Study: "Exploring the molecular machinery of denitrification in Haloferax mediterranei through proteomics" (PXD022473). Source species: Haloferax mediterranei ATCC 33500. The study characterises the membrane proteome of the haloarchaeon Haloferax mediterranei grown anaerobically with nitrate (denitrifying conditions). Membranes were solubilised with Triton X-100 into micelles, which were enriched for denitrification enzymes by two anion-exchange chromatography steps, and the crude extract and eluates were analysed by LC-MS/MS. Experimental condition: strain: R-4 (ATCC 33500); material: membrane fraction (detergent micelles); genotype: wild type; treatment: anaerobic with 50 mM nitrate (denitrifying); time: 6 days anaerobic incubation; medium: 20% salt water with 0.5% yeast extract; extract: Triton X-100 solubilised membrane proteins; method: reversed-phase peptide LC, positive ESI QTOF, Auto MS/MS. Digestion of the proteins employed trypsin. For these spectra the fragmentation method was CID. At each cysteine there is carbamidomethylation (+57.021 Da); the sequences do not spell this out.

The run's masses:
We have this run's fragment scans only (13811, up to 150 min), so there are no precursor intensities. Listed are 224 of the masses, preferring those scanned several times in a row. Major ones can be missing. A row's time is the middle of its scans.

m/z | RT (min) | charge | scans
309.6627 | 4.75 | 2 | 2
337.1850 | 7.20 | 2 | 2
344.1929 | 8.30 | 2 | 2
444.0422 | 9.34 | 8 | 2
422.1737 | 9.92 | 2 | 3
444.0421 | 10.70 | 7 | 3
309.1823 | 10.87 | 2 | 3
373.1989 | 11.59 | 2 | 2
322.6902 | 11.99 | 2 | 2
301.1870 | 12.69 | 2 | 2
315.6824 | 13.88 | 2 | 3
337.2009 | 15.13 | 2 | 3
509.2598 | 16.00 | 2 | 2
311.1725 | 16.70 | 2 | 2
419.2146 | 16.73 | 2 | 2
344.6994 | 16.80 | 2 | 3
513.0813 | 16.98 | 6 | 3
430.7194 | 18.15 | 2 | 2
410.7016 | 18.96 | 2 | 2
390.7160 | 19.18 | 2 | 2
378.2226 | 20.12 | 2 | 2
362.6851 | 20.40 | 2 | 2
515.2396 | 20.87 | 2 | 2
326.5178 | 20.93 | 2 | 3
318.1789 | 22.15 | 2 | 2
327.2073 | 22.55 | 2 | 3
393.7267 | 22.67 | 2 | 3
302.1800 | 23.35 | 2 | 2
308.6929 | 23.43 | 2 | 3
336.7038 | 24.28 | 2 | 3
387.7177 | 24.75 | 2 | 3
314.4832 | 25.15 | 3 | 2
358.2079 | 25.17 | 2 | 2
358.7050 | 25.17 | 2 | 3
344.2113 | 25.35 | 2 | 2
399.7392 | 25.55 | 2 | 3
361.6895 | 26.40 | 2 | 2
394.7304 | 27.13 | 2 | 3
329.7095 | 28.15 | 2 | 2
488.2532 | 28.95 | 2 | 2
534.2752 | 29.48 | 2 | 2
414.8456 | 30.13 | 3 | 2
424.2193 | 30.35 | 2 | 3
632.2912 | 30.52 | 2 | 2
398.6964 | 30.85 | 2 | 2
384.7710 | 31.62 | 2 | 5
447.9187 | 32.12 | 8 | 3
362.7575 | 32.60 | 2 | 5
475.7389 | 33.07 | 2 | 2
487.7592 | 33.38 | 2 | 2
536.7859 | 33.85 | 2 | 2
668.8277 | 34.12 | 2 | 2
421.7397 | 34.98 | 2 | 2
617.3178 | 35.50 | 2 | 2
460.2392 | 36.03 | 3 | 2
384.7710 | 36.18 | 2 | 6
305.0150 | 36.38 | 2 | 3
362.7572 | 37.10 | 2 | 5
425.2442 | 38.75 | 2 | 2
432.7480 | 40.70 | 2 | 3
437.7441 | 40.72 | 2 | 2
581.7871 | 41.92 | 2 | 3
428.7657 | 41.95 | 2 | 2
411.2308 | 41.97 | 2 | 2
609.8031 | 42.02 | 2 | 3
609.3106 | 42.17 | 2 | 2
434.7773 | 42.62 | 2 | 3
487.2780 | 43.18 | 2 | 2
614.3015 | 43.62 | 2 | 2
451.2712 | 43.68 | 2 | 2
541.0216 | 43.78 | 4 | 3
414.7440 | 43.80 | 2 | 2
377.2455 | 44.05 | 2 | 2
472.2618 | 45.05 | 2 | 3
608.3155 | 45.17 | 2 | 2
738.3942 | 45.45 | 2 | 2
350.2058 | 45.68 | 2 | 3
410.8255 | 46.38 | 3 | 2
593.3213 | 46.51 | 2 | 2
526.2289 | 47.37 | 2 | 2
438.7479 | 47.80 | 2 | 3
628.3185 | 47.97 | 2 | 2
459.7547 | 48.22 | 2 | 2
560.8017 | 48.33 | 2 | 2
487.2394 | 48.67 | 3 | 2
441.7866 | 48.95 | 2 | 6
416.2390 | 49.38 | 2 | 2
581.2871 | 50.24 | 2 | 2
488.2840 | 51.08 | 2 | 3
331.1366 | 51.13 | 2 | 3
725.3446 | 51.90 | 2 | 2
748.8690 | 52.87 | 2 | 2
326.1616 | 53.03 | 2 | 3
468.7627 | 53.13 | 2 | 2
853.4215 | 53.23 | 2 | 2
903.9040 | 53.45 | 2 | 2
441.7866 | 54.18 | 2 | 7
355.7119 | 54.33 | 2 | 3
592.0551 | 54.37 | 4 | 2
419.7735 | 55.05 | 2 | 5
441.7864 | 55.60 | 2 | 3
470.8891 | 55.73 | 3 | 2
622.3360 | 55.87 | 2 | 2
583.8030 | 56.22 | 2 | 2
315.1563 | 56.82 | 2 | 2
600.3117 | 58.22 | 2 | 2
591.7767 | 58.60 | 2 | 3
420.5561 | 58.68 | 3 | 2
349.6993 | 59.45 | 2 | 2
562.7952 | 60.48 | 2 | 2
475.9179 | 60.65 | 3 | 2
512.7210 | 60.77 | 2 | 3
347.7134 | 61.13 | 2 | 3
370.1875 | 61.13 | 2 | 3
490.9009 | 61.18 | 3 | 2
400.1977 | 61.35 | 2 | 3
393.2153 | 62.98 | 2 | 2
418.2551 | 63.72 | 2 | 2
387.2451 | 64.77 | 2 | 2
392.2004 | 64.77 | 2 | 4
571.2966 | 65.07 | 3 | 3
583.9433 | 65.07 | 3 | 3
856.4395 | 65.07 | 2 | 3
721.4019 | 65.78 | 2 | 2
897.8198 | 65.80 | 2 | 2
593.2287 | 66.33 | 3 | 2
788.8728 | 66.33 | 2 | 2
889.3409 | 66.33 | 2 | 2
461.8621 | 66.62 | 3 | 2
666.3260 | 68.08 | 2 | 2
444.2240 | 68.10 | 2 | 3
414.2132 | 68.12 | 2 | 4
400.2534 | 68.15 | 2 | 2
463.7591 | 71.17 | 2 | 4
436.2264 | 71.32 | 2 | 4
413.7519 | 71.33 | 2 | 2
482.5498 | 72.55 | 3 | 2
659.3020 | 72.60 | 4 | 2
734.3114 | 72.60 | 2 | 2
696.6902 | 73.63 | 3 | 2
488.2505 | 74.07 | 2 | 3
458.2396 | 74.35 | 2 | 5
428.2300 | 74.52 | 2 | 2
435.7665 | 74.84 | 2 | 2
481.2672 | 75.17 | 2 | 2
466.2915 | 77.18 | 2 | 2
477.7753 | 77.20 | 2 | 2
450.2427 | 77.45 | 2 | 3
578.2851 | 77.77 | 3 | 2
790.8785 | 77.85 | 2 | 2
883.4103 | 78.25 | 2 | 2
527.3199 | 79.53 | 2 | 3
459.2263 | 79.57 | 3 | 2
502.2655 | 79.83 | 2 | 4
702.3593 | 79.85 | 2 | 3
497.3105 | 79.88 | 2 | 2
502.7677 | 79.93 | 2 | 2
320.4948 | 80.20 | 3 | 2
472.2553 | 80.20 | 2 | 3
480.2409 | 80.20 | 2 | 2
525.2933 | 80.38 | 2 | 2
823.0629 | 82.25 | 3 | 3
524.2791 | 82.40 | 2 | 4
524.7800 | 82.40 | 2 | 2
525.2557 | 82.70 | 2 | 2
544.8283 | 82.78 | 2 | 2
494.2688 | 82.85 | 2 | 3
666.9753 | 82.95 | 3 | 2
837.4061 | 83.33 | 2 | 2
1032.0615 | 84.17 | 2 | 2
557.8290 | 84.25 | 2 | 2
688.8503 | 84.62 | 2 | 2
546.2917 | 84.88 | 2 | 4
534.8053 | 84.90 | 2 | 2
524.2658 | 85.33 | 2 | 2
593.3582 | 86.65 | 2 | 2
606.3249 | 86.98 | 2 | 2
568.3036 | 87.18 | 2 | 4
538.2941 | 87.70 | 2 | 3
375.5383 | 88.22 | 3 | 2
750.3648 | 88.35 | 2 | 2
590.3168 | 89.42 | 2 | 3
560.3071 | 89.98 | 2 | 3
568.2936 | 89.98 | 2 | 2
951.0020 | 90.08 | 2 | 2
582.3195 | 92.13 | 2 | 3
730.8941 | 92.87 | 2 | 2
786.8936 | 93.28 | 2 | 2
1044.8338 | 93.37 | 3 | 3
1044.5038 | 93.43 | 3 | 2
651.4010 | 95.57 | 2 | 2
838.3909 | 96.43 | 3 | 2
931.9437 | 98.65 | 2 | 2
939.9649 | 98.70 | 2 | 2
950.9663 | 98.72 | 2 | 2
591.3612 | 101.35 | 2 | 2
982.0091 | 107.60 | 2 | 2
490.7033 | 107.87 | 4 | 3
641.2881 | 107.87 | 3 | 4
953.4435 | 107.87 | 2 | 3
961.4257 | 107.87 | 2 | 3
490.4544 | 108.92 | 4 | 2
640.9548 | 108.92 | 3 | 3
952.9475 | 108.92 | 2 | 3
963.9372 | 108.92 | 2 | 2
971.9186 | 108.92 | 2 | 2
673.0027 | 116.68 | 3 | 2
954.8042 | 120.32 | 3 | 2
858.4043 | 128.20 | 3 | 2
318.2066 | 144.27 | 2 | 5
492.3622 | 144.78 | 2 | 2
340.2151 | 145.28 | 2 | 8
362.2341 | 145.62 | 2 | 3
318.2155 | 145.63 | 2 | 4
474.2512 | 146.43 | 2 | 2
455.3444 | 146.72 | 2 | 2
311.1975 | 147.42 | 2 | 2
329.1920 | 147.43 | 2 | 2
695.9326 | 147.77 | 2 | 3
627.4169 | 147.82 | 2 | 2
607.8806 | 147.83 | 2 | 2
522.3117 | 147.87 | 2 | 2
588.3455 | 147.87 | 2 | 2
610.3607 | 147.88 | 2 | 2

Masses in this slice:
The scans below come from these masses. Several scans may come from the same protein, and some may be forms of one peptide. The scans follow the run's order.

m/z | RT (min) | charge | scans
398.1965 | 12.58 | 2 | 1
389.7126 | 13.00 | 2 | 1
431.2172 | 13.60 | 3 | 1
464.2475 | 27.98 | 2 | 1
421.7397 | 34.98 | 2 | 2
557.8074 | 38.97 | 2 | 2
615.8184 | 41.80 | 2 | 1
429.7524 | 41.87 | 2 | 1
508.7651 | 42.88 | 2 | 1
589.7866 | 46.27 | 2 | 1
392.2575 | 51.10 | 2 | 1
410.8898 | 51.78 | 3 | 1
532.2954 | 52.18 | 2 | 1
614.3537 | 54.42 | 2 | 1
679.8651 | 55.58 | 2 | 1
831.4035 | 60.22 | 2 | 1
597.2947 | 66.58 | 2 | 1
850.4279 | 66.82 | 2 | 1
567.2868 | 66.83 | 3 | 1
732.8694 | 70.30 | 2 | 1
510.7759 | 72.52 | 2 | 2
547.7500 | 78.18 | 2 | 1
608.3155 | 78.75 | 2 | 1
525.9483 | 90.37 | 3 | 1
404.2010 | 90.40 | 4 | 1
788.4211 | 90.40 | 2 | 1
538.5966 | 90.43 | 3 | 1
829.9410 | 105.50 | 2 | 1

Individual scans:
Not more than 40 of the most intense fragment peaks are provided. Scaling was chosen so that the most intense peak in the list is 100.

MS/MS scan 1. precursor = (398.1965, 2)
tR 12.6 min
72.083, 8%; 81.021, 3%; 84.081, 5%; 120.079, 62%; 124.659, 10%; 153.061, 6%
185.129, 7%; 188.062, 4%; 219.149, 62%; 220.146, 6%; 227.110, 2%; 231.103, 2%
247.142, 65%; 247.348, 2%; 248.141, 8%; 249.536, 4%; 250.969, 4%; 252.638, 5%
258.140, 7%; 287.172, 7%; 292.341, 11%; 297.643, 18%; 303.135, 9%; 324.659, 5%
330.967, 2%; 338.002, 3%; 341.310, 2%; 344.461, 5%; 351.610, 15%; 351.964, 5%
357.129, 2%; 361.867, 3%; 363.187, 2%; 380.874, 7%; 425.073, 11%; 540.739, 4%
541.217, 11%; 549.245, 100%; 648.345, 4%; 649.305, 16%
Fragment annotation: -
Proposed sequence: unknown

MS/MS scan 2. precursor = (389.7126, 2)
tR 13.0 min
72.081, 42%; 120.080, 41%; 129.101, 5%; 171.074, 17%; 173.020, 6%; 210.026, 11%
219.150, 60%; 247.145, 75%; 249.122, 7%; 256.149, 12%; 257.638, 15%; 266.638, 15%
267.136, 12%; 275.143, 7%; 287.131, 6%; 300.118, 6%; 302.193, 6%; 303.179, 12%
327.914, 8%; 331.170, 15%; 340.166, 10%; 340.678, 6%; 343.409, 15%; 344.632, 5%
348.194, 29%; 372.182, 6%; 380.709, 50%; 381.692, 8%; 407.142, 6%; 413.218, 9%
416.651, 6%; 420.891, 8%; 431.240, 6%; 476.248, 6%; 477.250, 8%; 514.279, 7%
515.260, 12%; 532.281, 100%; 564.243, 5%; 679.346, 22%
Fragment annotation:
303.179 → y3
431.240 → y4
532.281 → y5
679.346 → y6
247.145 → b2
348.194 → b3
476.248 → b4
514.279 → y5-H2O
257.638 → y5-H2O^2
331.170 → y6-H2O^2
515.260 → b5-H2O
219.150 → a2
380.709 → prec-H2O^2
249.122 → internal FT
72.081 → V immonium
120.080 → F immonium
Proposed sequence: VFTQGAR (prob. 90%)
Protein: ABC transporter substrate-binding protein (HFX_1687, I3R583)

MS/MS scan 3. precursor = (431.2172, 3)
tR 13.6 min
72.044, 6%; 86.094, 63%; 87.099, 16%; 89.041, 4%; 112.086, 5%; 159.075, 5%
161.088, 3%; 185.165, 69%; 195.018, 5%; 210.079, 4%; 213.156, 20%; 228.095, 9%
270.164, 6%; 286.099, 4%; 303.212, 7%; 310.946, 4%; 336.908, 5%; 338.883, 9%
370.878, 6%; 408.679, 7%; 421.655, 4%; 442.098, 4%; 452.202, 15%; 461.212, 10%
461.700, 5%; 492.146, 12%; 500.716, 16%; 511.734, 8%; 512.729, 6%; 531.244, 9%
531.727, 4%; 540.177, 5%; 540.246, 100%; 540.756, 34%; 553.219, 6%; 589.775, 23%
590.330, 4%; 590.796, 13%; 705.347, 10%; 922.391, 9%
Fragment annotation:
303.212 → y2
590.330 → y5
705.347 → y6
461.212 → y8^2
511.734 → y9^2
540.246 → y10^2
589.775 → y11^2
213.156 → b2
452.202 → y8-H2O^2
531.244 → y10-H2O^2
531.727 → y10-NH3^2
185.165 → a2
159.075 → internal GT
86.094 → L/I immonium
112.086 → R-NH3 immonium
Proposed sequence: LVGTSEDTADKR (prob. 90%)
Protein: Glycine dehydrogenase (gcvP1, I3R783)

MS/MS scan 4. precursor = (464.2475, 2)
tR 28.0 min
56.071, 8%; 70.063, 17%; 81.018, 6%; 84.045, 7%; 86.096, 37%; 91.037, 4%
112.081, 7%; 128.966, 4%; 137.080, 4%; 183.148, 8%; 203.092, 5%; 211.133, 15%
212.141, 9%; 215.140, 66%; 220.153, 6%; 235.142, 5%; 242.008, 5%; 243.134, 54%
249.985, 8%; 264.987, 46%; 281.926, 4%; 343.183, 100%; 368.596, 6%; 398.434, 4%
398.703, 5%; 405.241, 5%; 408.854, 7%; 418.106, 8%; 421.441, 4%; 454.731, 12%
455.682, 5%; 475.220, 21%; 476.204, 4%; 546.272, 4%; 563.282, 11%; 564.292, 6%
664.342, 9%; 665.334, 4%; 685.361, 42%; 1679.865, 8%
Fragment annotation:
475.220 → y5
685.361 → y7
343.183 → y7^2
243.134 → b2
398.703 → y8-H2O^2
215.140 → a2
70.063 → P immonium
84.045 → E-H2O immonium
86.096 → L/I immonium
Proposed sequence: LEPLGGGER (prob. 75%); or something unlisted (prob. 25%)
Protein: Cyclase/dehydrase (HFX_0187, I3R118), if the peptide is right

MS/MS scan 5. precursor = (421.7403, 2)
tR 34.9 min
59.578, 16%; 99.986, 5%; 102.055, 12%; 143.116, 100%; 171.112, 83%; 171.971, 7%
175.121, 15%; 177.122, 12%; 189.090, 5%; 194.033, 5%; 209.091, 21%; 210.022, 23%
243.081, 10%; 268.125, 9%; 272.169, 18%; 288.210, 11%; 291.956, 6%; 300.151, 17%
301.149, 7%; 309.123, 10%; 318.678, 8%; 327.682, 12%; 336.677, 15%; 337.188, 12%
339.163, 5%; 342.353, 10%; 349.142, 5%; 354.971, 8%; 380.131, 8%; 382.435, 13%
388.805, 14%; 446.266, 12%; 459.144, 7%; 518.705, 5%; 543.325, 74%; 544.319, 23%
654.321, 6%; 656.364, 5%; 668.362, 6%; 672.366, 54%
Fragment annotation:
175.121 → y1
446.266 → y4
543.325 → y5
272.169 → y5^2
672.366 → y6
171.112 → b2
300.151 → b3
668.362 → b7
327.682 → y6-H2O^2
143.116 → a2
102.055 → E immonium
Proposed sequence: GIEPSALR (prob. 95%)
Protein: AAA family ATPase (spoVK, I3R831)

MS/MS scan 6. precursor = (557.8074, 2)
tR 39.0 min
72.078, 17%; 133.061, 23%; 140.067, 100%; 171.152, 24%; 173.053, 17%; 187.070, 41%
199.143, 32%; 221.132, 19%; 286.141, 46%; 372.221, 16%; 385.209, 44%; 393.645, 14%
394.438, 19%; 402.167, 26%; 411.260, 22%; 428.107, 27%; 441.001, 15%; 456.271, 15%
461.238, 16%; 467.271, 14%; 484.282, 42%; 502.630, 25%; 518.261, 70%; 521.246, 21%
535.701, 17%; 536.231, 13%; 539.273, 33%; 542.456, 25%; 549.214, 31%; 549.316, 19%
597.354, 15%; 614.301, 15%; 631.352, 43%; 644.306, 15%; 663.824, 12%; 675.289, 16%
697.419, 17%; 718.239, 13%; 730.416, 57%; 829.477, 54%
Fragment annotation:
461.238 → y4
518.261 → y5
631.352 → y6
730.416 → y7
829.477 → y8
187.070 → b2
286.141 → b3
385.209 → b4
484.282 → b5
597.354 → b6
456.271 → y9-NH3^2
199.143 → internal VV
72.078 → V immonium
Proposed sequence: GEVVVIGATNR (prob. 90%)
Protein: AAA family ATPase (spoVK, I3R831)

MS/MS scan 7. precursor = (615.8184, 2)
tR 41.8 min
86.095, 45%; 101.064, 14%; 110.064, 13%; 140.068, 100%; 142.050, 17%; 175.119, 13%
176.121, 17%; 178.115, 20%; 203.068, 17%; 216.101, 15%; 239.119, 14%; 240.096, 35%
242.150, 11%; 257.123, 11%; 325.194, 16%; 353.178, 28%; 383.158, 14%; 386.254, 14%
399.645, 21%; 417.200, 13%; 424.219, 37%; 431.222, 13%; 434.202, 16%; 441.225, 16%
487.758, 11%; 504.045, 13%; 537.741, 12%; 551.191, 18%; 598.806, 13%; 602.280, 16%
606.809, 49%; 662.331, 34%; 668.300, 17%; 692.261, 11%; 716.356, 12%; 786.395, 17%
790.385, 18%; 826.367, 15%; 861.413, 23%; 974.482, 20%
Fragment annotation:
175.119 → y1
662.331 → y5
790.385 → y6
861.413 → y7
431.222 → y7^2
487.758 → y8^2
257.123 → b2
239.119 → b2-H2O
240.096 → b2-NH3
353.178 → b3-NH3
424.219 → b4-NH3
606.809 → prec-H2O^2
86.095 → L/I immonium
Proposed sequence: QQIAQDIMQR (prob. 90%)
Protein: peptidylprolyl isomerase (C439_01857, M0J9I1)

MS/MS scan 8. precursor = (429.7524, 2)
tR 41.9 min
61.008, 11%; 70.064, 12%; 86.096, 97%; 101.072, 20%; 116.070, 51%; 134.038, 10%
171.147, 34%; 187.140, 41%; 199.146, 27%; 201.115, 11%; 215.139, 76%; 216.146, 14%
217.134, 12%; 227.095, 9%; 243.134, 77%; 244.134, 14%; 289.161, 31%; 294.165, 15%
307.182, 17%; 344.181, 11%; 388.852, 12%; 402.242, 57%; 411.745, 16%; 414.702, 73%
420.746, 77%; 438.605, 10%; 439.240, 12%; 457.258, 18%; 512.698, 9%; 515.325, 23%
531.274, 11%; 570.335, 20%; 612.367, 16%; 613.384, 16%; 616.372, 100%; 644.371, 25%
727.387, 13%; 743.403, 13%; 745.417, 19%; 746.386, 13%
Fragment annotation:
289.161 → y3
402.242 → y4
515.325 → y5
616.372 → y6
745.417 → y7
243.134 → b2
344.181 → b3
457.258 → b4
570.335 → b5
215.139 → a2
420.746 → prec-H2O^2
86.096 → L/I immonium
Proposed sequence: LETIIGGR (prob. 99%)
Protein: peptidylprolyl isomerase (C439_01857, M0J9I1)

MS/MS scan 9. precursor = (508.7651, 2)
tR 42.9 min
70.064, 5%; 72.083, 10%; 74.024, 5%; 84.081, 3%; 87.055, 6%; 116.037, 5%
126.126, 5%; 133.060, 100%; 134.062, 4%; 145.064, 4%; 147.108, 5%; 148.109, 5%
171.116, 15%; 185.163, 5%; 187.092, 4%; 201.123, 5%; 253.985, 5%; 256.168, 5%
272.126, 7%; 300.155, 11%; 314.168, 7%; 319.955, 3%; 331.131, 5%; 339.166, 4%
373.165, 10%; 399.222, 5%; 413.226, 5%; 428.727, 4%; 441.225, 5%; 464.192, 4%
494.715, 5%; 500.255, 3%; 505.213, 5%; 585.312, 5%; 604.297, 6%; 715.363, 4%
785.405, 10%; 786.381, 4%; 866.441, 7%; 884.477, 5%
Fragment annotation:
133.060 → y1
604.297 → y6
171.116 → b2
300.155 → b3
785.405 → b8
884.477 → b9
272.126 → y3-NH3
500.255 → prec-NH3^2
201.123 → internal VT
72.083 → V immonium
87.055 → N immonium
134.062 → y1+i
Proposed sequence: VAEIVTDGVN (prob. 99%)
Protein: ABC transporter substrate-binding protein (HFX_1687, I3R583)

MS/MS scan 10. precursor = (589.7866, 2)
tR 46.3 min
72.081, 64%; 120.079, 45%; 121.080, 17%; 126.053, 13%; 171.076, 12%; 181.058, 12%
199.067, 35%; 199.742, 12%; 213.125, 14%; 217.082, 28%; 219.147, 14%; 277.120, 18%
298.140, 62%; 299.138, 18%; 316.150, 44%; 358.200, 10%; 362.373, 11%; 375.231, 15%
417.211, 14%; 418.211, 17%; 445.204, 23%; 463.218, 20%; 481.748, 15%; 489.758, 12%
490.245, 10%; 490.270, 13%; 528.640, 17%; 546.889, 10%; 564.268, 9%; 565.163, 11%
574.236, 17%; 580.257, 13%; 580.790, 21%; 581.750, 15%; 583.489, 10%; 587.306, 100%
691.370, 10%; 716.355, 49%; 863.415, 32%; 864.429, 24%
Fragment annotation:
375.231 → y3
490.270 → y4
587.306 → y5
716.355 → y6
863.415 → y7
481.748 → y8^2
217.082 → b2
316.150 → b3
463.218 → b4
298.140 → b3-H2O
445.204 → b4-H2O
580.790 → prec-H2O^2
277.120 → internal FE
72.081 → V immonium
120.079 → F immonium
Proposed sequence: ESVFEPDVTR (prob. 99%)
Protein: Cyclase/dehydrase (HFX_0187, I3R118)

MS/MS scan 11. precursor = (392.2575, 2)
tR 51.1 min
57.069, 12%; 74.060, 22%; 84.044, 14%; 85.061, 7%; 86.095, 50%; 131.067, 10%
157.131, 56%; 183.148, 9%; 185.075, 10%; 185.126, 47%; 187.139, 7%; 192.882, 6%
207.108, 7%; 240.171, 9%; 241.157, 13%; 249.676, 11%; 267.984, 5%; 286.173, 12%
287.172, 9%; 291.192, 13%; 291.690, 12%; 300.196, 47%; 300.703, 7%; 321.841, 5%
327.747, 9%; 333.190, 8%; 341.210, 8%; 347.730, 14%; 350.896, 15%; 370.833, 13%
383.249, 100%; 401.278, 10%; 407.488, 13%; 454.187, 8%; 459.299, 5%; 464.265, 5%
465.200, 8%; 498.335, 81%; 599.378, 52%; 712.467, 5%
Fragment annotation:
401.278 → y3
498.335 → y4
249.676 → y4^2
599.378 → y5
300.196 → y5^2
712.467 → y6
185.126 → b2
286.173 → b3
241.157 → y4-NH3^2
291.192 → y5-H2O^2
291.690 → y5-NH3^2
347.730 → y6-H2O^2
157.131 → a2
383.249 → prec-H2O^2
74.060 → T immonium
86.095 → L/I immonium
Proposed sequence: ALTPLIR (prob. 70%); or something unlisted (prob. 30%)
Protein: Flippase-like domain-containing protein (HFX_1942, I3R5X8), if the peptide is right

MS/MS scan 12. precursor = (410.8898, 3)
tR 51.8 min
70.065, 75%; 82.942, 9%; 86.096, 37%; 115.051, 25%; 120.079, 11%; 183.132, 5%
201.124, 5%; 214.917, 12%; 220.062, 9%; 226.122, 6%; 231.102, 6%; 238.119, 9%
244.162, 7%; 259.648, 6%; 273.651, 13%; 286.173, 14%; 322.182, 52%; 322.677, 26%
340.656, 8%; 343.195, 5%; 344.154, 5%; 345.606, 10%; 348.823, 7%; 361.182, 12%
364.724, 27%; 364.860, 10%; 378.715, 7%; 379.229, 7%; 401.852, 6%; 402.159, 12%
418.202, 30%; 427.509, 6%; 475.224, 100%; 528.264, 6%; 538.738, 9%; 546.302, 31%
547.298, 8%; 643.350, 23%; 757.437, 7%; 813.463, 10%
Fragment annotation:
361.182 → y3
418.202 → y4
475.224 → y5
238.119 → y5^2
546.302 → b4
273.651 → b4^2
643.350 → b5
322.182 → b5^2
813.463 → b7
344.154 → y3-NH3
115.051 → internal GG
70.065 → P immonium
86.096 → L/I immonium
120.079 → F immonium
Proposed sequence: FRLEPLGGGER (prob. 99%)
Protein: Cyclase/dehydrase (HFX_0187, I3R118)

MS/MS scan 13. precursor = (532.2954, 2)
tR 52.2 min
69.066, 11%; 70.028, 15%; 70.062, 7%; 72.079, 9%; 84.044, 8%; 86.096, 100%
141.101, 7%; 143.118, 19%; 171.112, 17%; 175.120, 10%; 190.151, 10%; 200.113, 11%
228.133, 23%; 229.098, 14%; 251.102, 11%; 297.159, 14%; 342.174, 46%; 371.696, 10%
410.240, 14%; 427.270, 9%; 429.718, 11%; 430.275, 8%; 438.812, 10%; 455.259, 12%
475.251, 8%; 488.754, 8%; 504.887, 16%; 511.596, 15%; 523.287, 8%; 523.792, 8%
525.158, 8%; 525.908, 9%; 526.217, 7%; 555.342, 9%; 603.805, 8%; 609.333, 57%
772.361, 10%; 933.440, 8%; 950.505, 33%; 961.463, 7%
Fragment annotation:
175.120 → y1
609.333 → y5
950.505 → y9
171.112 → b2
228.133 → b3
342.174 → b4
455.259 → b5
143.118 → a2
523.287 → prec-H2O^2
86.096 → L/I immonium
523.792 → prec-H2O^2+i
Proposed sequence: IGGNIGTYIR (prob. 99%)
Protein: AAA family ATPase (spoVK, I3R831)

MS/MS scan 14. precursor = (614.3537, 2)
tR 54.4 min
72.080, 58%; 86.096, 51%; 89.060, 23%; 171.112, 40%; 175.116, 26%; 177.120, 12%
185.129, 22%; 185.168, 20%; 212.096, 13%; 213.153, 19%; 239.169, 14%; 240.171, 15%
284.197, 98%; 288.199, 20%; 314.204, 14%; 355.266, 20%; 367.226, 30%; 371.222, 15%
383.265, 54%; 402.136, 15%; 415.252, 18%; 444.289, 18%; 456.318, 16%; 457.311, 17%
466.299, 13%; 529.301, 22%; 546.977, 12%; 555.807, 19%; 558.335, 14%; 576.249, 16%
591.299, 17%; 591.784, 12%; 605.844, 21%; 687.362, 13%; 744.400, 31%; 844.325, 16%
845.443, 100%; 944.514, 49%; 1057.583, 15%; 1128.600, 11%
Fragment annotation:
175.116 → y1
288.199 → y2
444.289 → y4
558.335 → y5
687.362 → y6
744.400 → y7
845.443 → y8
944.514 → y9
1057.583 → y10
529.301 → y10^2
171.112 → b2
284.197 → b3
383.265 → b4
555.807 → y11-H2O^2
466.299 → b5-H2O
355.266 → a4
605.844 → prec-NH3^2
185.129 → internal AL
314.204 → internal LVT
72.080 → V immonium
86.096 → L/I immonium
Proposed sequence: VALVTGENGVLR (prob. 99%)
Protein: Putative selenoprotein (HFX_1008, I3R3B6)

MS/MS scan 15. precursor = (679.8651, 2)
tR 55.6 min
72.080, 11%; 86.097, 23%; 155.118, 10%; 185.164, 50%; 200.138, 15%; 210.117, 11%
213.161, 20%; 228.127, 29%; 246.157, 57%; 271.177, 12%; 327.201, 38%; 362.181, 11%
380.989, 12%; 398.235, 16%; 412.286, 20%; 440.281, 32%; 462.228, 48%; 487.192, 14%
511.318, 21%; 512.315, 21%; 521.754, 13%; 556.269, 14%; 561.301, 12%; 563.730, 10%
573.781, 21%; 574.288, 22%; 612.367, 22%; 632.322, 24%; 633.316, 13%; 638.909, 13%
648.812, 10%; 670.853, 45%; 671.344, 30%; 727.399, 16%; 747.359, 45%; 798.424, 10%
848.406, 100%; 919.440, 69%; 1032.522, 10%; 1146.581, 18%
Fragment annotation:
246.157 → y2
462.228 → y4
561.301 → y5
632.322 → y6
747.359 → y7
848.406 → y8
919.440 → y9
1032.522 → y10
1146.581 → y11
573.781 → y11^2
213.161 → b2
327.201 → b3
440.281 → b4
511.318 → b5
612.367 → b6
727.399 → b7
798.424 → b8
185.164 → a2
412.286 → a4
670.853 → prec-H2O^2
671.344 → prec-NH3^2
398.235 → internal VNLA
72.080 → V immonium
86.097 → L/I immonium
Proposed sequence: LVNLATDAVTDAR (prob. 99%)
Protein: Glycine dehydrogenase (gcvP1, I3R783)

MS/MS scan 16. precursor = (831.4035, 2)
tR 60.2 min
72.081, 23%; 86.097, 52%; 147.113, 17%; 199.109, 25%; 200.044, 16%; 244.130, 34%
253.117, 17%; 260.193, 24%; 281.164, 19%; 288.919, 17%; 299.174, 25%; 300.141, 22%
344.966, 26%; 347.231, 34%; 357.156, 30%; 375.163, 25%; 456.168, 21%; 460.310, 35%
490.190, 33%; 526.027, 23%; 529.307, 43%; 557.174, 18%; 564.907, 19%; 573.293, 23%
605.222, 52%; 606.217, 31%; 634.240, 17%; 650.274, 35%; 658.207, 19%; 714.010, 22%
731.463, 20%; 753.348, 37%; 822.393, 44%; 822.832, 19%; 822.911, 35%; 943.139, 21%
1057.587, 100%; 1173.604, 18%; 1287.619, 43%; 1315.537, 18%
Fragment annotation:
147.113 → y1
260.193 → y2
347.231 → y3
460.310 → y4
731.463 → y7
1057.587 → y10
529.307 → y10^2
1287.619 → y12
753.348 → y14^2
244.130 → b3
375.163 → b4
490.190 → b5
605.222 → b6
357.156 → b4-H2O
822.393 → prec-H2O^2
72.081 → V immonium
86.097 → L/I immonium
Proposed sequence: VGSMDDPNDTAVLSIK (prob. 99%)
Protein: LysR family transcriptional regulator (HFX_0214, I3R145)

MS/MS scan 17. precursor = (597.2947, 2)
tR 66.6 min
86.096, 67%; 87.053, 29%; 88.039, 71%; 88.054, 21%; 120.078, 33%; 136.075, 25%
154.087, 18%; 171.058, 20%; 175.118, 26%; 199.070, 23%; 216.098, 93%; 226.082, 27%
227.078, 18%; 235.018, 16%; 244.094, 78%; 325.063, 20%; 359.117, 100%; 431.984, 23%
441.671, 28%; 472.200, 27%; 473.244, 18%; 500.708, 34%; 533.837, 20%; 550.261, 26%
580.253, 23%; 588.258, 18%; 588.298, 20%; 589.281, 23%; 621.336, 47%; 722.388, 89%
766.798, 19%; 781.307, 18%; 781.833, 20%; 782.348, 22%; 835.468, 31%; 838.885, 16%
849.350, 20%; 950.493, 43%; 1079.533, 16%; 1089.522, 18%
Fragment annotation:
175.118 → y1
621.336 → y5
722.388 → y6
835.468 → y7
950.493 → y8
1079.533 → y9
244.094 → b2
359.117 → b3
472.200 → b4
849.350 → b7
226.082 → b2-H2O
216.098 → a2
588.298 → prec-H2O^2
86.096 → L/I immonium
88.039 → D immonium
120.078 → F immonium
Proposed sequence: NEDLTEFLGR (prob. 99%)
Protein: Glycine dehydrogenase (gcvP1, I3R783)

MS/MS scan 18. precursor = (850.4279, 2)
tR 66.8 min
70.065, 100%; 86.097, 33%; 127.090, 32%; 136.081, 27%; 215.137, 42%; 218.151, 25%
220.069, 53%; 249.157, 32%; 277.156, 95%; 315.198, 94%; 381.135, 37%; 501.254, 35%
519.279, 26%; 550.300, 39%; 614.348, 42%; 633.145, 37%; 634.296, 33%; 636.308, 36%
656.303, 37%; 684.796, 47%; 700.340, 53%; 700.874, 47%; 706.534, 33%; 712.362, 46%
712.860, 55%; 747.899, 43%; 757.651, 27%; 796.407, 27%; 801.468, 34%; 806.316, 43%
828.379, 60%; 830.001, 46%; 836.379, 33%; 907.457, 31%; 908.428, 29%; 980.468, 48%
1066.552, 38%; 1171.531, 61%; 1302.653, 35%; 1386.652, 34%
Fragment annotation:
218.151 → y2
315.198 → y3
614.348 → y6
1066.552 → y10
712.362 → y13^2
277.156 → b2
519.279 → b4
634.296 → b5
836.379 → b7
249.157 → a2
70.065 → P immonium
86.097 → L/I immonium
712.860 → y13^2+i
Proposed sequence: LYELDSDIHLADPAK (prob. 99%)
Protein: ABC transporter substrate-binding protein (HFX_1687, I3R583)

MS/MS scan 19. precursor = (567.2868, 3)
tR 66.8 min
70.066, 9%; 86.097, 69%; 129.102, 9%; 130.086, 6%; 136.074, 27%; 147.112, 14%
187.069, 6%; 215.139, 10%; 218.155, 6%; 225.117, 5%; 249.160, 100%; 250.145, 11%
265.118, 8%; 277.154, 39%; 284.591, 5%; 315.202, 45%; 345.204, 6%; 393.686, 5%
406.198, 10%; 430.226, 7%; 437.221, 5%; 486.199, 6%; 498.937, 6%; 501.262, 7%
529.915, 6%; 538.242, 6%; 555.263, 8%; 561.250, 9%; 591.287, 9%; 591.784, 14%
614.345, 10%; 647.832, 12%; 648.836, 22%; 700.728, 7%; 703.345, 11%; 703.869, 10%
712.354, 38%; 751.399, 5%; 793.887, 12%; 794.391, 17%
Same neutral mass as scan 18, at another charge and at about the same time. The peaks in common include scan 18's b2, y3, y6 and y13^2.
Fragment annotation:
147.112 → y1
315.202 → y3
430.226 → y4
501.262 → y5
614.345 → y6
751.399 → y7
591.287 → y11^2
647.832 → y12^2
712.354 → y13^2
793.887 → y14^2
277.154 → b2
406.198 → b3
129.102 → y1-H2O
130.086 → y1-NH3
703.345 → y13-H2O^2
249.160 → a2
187.069 → internal AD
70.066 → P immonium
86.097 → L/I immonium
136.074 → Y immonium
794.391 → y14^2+i
Proposed sequence: LYELDSDIHLADPAK (prob. 99%)
Protein: ABC transporter substrate-binding protein (HFX_1687, I3R583)

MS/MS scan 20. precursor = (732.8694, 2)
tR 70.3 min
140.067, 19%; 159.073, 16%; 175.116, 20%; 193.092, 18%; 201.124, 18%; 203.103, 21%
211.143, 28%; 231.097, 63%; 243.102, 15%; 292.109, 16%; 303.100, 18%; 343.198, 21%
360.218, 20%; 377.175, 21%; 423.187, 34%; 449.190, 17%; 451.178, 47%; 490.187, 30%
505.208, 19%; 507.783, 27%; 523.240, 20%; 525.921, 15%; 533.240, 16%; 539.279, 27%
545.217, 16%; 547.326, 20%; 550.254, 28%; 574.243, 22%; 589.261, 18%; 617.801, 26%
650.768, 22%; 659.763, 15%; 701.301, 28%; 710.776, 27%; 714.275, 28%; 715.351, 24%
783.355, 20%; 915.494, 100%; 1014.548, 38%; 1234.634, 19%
Fragment annotation:
175.116 → y1
915.494 → y9
1014.548 → y10
507.783 → y10^2
1234.634 → y12
231.097 → b2
451.178 → b4
550.254 → b5
589.261 → b6-H2O
203.103 → a2
423.187 → a4
Proposed sequence: TEGYVGADLEALAR (prob. 90%)
Protein: AAA family ATPase (spoVK, I3R831)

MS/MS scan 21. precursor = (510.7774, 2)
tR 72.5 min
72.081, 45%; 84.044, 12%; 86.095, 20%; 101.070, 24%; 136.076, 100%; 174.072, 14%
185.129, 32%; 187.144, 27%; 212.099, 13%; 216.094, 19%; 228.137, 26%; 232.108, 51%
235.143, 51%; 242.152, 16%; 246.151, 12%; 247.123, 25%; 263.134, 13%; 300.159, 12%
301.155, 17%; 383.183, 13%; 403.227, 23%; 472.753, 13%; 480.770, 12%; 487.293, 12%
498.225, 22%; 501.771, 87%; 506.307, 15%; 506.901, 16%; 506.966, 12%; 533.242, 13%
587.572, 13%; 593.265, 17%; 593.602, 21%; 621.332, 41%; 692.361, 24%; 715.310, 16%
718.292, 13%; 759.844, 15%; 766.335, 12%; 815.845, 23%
Fragment annotation:
246.151 → y2
506.307 → y4
621.332 → y5
692.361 → y6
403.227 → y7^2
216.094 → b2
383.183 → b4-NH3
101.070 → a1
501.771 → prec-H2O^2
84.044 → Q-NH3 immonium
86.095 → L/I immonium
Proposed sequence: QSLADLFAR (prob. 98%)
Protein: Glycine dehydrogenase (gcvP1, I3R783)

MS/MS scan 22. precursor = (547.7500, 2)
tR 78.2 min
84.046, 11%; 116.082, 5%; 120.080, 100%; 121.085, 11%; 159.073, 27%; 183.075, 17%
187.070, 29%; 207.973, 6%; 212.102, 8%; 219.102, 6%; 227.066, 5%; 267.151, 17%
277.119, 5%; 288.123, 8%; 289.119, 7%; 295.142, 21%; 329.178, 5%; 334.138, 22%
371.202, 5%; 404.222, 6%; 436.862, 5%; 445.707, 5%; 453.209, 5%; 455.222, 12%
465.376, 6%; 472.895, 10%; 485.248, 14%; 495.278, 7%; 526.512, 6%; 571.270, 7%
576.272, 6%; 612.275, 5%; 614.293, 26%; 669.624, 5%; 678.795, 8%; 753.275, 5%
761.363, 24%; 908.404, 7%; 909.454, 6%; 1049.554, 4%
Fragment annotation:
485.248 → y3
614.293 → y4
761.363 → y5
187.070 → b2
334.138 → b3
445.707 → y6-H2O^2
159.073 → a2
277.119 → internal FE
295.142 → internal FF
120.080 → F immonium
Proposed sequence: DAFFEFYR (prob. 95%)
Protein: Nucleotide pyrophosphatase (HFX_0702, I3R2G5)

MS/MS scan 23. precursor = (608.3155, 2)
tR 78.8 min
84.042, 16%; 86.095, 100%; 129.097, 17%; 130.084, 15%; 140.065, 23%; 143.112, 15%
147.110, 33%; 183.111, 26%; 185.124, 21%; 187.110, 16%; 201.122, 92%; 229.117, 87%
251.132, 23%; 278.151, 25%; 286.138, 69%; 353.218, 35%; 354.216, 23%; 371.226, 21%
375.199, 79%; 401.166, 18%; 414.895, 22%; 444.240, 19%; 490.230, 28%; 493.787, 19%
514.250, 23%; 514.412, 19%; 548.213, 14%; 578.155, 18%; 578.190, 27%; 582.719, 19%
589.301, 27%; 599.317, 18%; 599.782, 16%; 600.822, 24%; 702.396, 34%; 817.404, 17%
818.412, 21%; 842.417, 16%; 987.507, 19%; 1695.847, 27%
Fragment annotation:
147.110 → y1
278.151 → y2
375.199 → y3
490.230 → y4
589.301 → y5
702.396 → y6
817.404 → y7
987.507 → y9
229.117 → b2
286.138 → b3
514.250 → b5
130.084 → y1-NH3
201.122 → a2
599.317 → prec-H2O^2
401.166 → internal DGLD
86.095 → L/I immonium
Proposed sequence: LDGLDLVDPMK (prob. 99%)
Protein: 4-aminobutyrate aminotransferase (gabT, I3R6J3)

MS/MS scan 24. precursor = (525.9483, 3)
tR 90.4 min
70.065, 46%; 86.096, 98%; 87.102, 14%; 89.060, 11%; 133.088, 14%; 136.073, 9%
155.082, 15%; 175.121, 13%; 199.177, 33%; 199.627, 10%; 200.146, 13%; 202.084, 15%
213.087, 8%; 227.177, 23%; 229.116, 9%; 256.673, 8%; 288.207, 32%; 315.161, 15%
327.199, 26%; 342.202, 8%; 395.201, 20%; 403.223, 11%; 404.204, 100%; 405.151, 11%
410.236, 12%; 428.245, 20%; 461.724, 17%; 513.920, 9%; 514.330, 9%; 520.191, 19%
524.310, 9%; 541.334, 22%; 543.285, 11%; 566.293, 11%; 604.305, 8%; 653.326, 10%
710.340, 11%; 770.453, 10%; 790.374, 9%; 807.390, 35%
Fragment annotation:
175.121 → y1
288.207 → y2
403.223 → y3
566.293 → y4
653.326 → y5
710.340 → y6
807.390 → y7
404.204 → y7^2
461.724 → y8^2
227.177 → b2
428.245 → b4
541.334 → b5
790.374 → y7-NH3
395.201 → y7-H2O^2
410.236 → b4-H2O
524.310 → b5-NH3
199.177 → a2
155.082 → internal PG
202.084 → internal SN
213.087 → internal DP
342.202 → internal LLD
70.065 → P immonium
86.096 → L/I immonium
136.073 → Y immonium
Proposed sequence: LLSNLLDPGSYDLR (prob. 99%)
Protein: LysR family transcriptional regulator (HFX_0214, I3R145)

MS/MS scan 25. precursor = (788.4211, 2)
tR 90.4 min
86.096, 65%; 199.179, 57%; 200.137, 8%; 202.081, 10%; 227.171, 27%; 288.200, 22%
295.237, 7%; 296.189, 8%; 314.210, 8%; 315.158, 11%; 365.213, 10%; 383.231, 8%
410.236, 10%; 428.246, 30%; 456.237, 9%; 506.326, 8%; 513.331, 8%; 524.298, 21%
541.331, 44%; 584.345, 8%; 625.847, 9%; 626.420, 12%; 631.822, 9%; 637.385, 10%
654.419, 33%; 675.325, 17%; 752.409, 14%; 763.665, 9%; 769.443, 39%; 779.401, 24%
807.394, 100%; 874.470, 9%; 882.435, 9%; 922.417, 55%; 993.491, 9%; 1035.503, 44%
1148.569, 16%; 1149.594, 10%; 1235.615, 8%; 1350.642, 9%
Same neutral mass as scan 24, at another charge and at about the same time. Recurring here: that scan's b2, b4, b5, y2 and y7.
Fragment annotation:
288.200 → y2
807.394 → y7
922.417 → y8
1035.503 → y9
1148.569 → y10
631.822 → y11^2
675.325 → y12^2
227.171 → b2
314.210 → b3
428.246 → b4
541.331 → b5
654.419 → b6
769.443 → b7
410.236 → b4-H2O
524.298 → b5-NH3
637.385 → b6-NH3
752.409 → b7-NH3
199.179 → a2
626.420 → a6
779.401 → prec-H2O^2
202.081 → internal SN
86.096 → L/I immonium
Proposed sequence: LLSNLLDPGSYDLR (prob. 99%)
Protein: LysR family transcriptional regulator (HFX_0214, I3R145)

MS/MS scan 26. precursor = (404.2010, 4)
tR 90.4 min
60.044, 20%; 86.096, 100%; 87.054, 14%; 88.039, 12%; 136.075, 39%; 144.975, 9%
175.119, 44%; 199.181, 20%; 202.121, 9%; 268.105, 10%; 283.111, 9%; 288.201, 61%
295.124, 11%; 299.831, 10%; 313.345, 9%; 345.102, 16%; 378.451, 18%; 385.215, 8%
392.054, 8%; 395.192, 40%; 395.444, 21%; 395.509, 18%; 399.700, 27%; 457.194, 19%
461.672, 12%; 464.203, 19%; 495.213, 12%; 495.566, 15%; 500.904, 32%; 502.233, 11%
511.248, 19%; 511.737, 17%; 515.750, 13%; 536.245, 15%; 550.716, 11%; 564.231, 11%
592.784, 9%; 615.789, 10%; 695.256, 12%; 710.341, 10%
Fragment annotation:
175.119 → y1
288.201 → y2
202.121 → y3^2
710.341 → y6
385.215 → y3-H2O
395.192 → y7-H2O^2
199.181 → a2
399.700 → prec-H2O^4
60.044 → S immonium
86.096 → L/I immonium
87.054 → N immonium
88.039 → D immonium
136.075 → Y immonium
Proposed sequence: LLSNLLDPGSYDLR with a calcium ion in place of two protons (+37.947 Da) (unlocalised) (prob. 35%); or something unlisted (prob. 65%)
Protein: LysR family transcriptional regulator (HFX_0214, I3R145), if the peptide is right

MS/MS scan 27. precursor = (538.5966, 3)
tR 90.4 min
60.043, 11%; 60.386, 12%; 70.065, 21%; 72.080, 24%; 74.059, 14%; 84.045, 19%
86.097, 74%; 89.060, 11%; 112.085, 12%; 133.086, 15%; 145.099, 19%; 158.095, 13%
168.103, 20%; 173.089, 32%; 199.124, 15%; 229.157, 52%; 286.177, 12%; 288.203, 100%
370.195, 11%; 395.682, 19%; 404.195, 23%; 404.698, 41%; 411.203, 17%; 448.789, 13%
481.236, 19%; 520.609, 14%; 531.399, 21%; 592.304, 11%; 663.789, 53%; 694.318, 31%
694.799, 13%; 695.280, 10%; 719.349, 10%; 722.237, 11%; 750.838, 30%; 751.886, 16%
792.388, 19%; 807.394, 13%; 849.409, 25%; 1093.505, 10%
Fragment annotation:
288.203 → y2
694.318 → y12^2
807.394 → b7
158.095 → y1-NH3
60.043 → S immonium
70.065 → P immonium
86.097 → L/I immonium
Proposed sequence: LLSNLLDPGSYDLR, carrying a calcium ion in place of two protons (+37.947 Da) at an undetermined site (prob. 35%); or something unlisted (prob. 65%)
Protein: LysR family transcriptional regulator (HFX_0214, I3R145), if the peptide is right

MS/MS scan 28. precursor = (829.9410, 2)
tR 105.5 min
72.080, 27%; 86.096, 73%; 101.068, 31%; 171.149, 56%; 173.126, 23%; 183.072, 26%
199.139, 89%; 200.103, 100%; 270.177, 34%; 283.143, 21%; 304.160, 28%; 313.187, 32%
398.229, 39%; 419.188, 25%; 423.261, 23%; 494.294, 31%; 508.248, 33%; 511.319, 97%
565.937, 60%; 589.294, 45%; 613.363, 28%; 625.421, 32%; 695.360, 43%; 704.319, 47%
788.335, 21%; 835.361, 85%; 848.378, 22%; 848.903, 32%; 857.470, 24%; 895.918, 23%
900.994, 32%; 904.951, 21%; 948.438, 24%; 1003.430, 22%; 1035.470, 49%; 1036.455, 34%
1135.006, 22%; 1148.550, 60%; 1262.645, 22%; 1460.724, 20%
Fragment annotation:
304.160 → y2
419.188 → y3
589.294 → y5
704.319 → y6
835.361 → y7
948.438 → y8
1035.470 → y9
1148.550 → y10
695.360 → y12^2
1460.724 → y13
199.139 → b2
270.177 → b3
398.229 → b4
511.319 → b5
494.294 → b5-NH3
171.149 → a2
200.103 → internal AQ
313.187 → internal AQL
72.080 → V immonium
86.096 → L/I immonium
Proposed sequence: VVAQLLSLMDGLDER (prob. 99%)
Protein: AAA family ATPase (spoVK, I3R831)

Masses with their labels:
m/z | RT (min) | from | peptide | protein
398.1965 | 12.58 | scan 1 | unknown | -
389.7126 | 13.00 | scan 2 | VFTQGAR | ABC transporter substrate-binding protein (I3R583)
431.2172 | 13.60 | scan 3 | LVGTSEDTADKR | gcvP1
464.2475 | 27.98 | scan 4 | LEPLGGGER (uncertain) | Cyclase/dehydrase (I3R118), if the peptide is right
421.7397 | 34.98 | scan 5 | GIEPSALR | spoVK
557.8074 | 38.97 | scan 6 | GEVVVIGATNR | spoVK
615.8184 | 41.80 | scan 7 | QQIAQDIMQR | peptidylprolyl isomerase (M0J9I1)
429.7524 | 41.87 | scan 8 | LETIIGGR | peptidylprolyl isomerase (M0J9I1)
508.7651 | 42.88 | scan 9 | VAEIVTDGVN | ABC transporter substrate-binding protein (I3R583)
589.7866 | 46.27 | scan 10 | ESVFEPDVTR | Cyclase/dehydrase (I3R118)
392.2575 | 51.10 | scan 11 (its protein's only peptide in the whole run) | ALTPLIR (uncertain) | Flippase-like domain-containing protein (I3R5X8), if the peptide is right (rests on one peptide)
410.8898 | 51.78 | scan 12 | FRLEPLGGGER | Cyclase/dehydrase (I3R118)
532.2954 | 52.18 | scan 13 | IGGNIGTYIR | spoVK
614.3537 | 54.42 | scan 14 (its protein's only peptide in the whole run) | VALVTGENGVLR | Putative selenoprotein (I3R3B6) (rests on one peptide)
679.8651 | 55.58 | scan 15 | LVNLATDAVTDAR | gcvP1
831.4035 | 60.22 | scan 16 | VGSMDDPNDTAVLSIK | LysR family transcriptional regulator (I3R145)
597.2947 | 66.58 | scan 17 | NEDLTEFLGR | gcvP1
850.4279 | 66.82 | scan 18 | LYELDSDIHLADPAK | ABC transporter substrate-binding protein (I3R583)
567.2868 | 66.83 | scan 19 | LYELDSDIHLADPAK | ABC transporter substrate-binding protein (I3R583)
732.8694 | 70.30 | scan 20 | TEGYVGADLEALAR | spoVK
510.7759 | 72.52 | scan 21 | QSLADLFAR | gcvP1
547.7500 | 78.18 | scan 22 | DAFFEFYR | Nucleotide pyrophosphatase (I3R2G5)
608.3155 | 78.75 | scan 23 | LDGLDLVDPMK | gabT
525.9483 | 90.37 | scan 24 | LLSNLLDPGSYDLR | LysR family transcriptional regulator (I3R145)
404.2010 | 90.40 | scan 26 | LLSNLLDPGSYDLR and a calcium ion in place of two protons (+37.947 Da), position not fixed by the fragments (only a guess) | LysR family transcriptional regulator (I3R145), if the peptide is right
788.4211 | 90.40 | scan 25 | LLSNLLDPGSYDLR | LysR family transcriptional regulator (I3R145)
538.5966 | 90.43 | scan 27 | LLSNLLDPGSYDLR with a calcium ion in place of two protons (+37.947 Da) (unlocalised) (only a guess) | LysR family transcriptional regulator (I3R145), if the peptide is right
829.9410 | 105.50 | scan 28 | VVAQLLSLMDGLDER | spoVK

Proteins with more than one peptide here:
- Scans 2, 9, 18 and 19: 3 peptides of ABC transporter substrate-binding protein (HFX_1687, I3R583). These scans cover residues 132-146, 339-345 and 395-404 of its 404 residues.
- Scans 3, 15, 17 and 21: 4 peptides of Glycine dehydrogenase (gcvP1, I3R783). These scans cover residues 61-79, 301-312 and 357-369 of its 447 residues.
- Scans 5, 6, 13, 20 and 28: 5 peptides of AAA family ATPase (spoVK, I3R831). These scans cover residues 104-113, 310-335, 444-451 and 664-677 of its 754 residues.
- Scans 7 and 8: 2 peptides of peptidylprolyl isomerase (C439_01857, M0J9I1). These scans cover residues 160-167 and 268-277 of its 335 residues.
- Scans 10 and 12: 2 peptides of Cyclase/dehydrase (HFX_0187, I3R118). These scans cover residues 58-67 and 92-102 of its 177 residues. Scan 4 may belong here too.
- Scans 16, 24 and 25: 2 peptides of LysR family transcriptional regulator (HFX_0214, I3R145). These scans cover residues 124-153 of its 357 residues. Scans 26 and 27 may belong here too.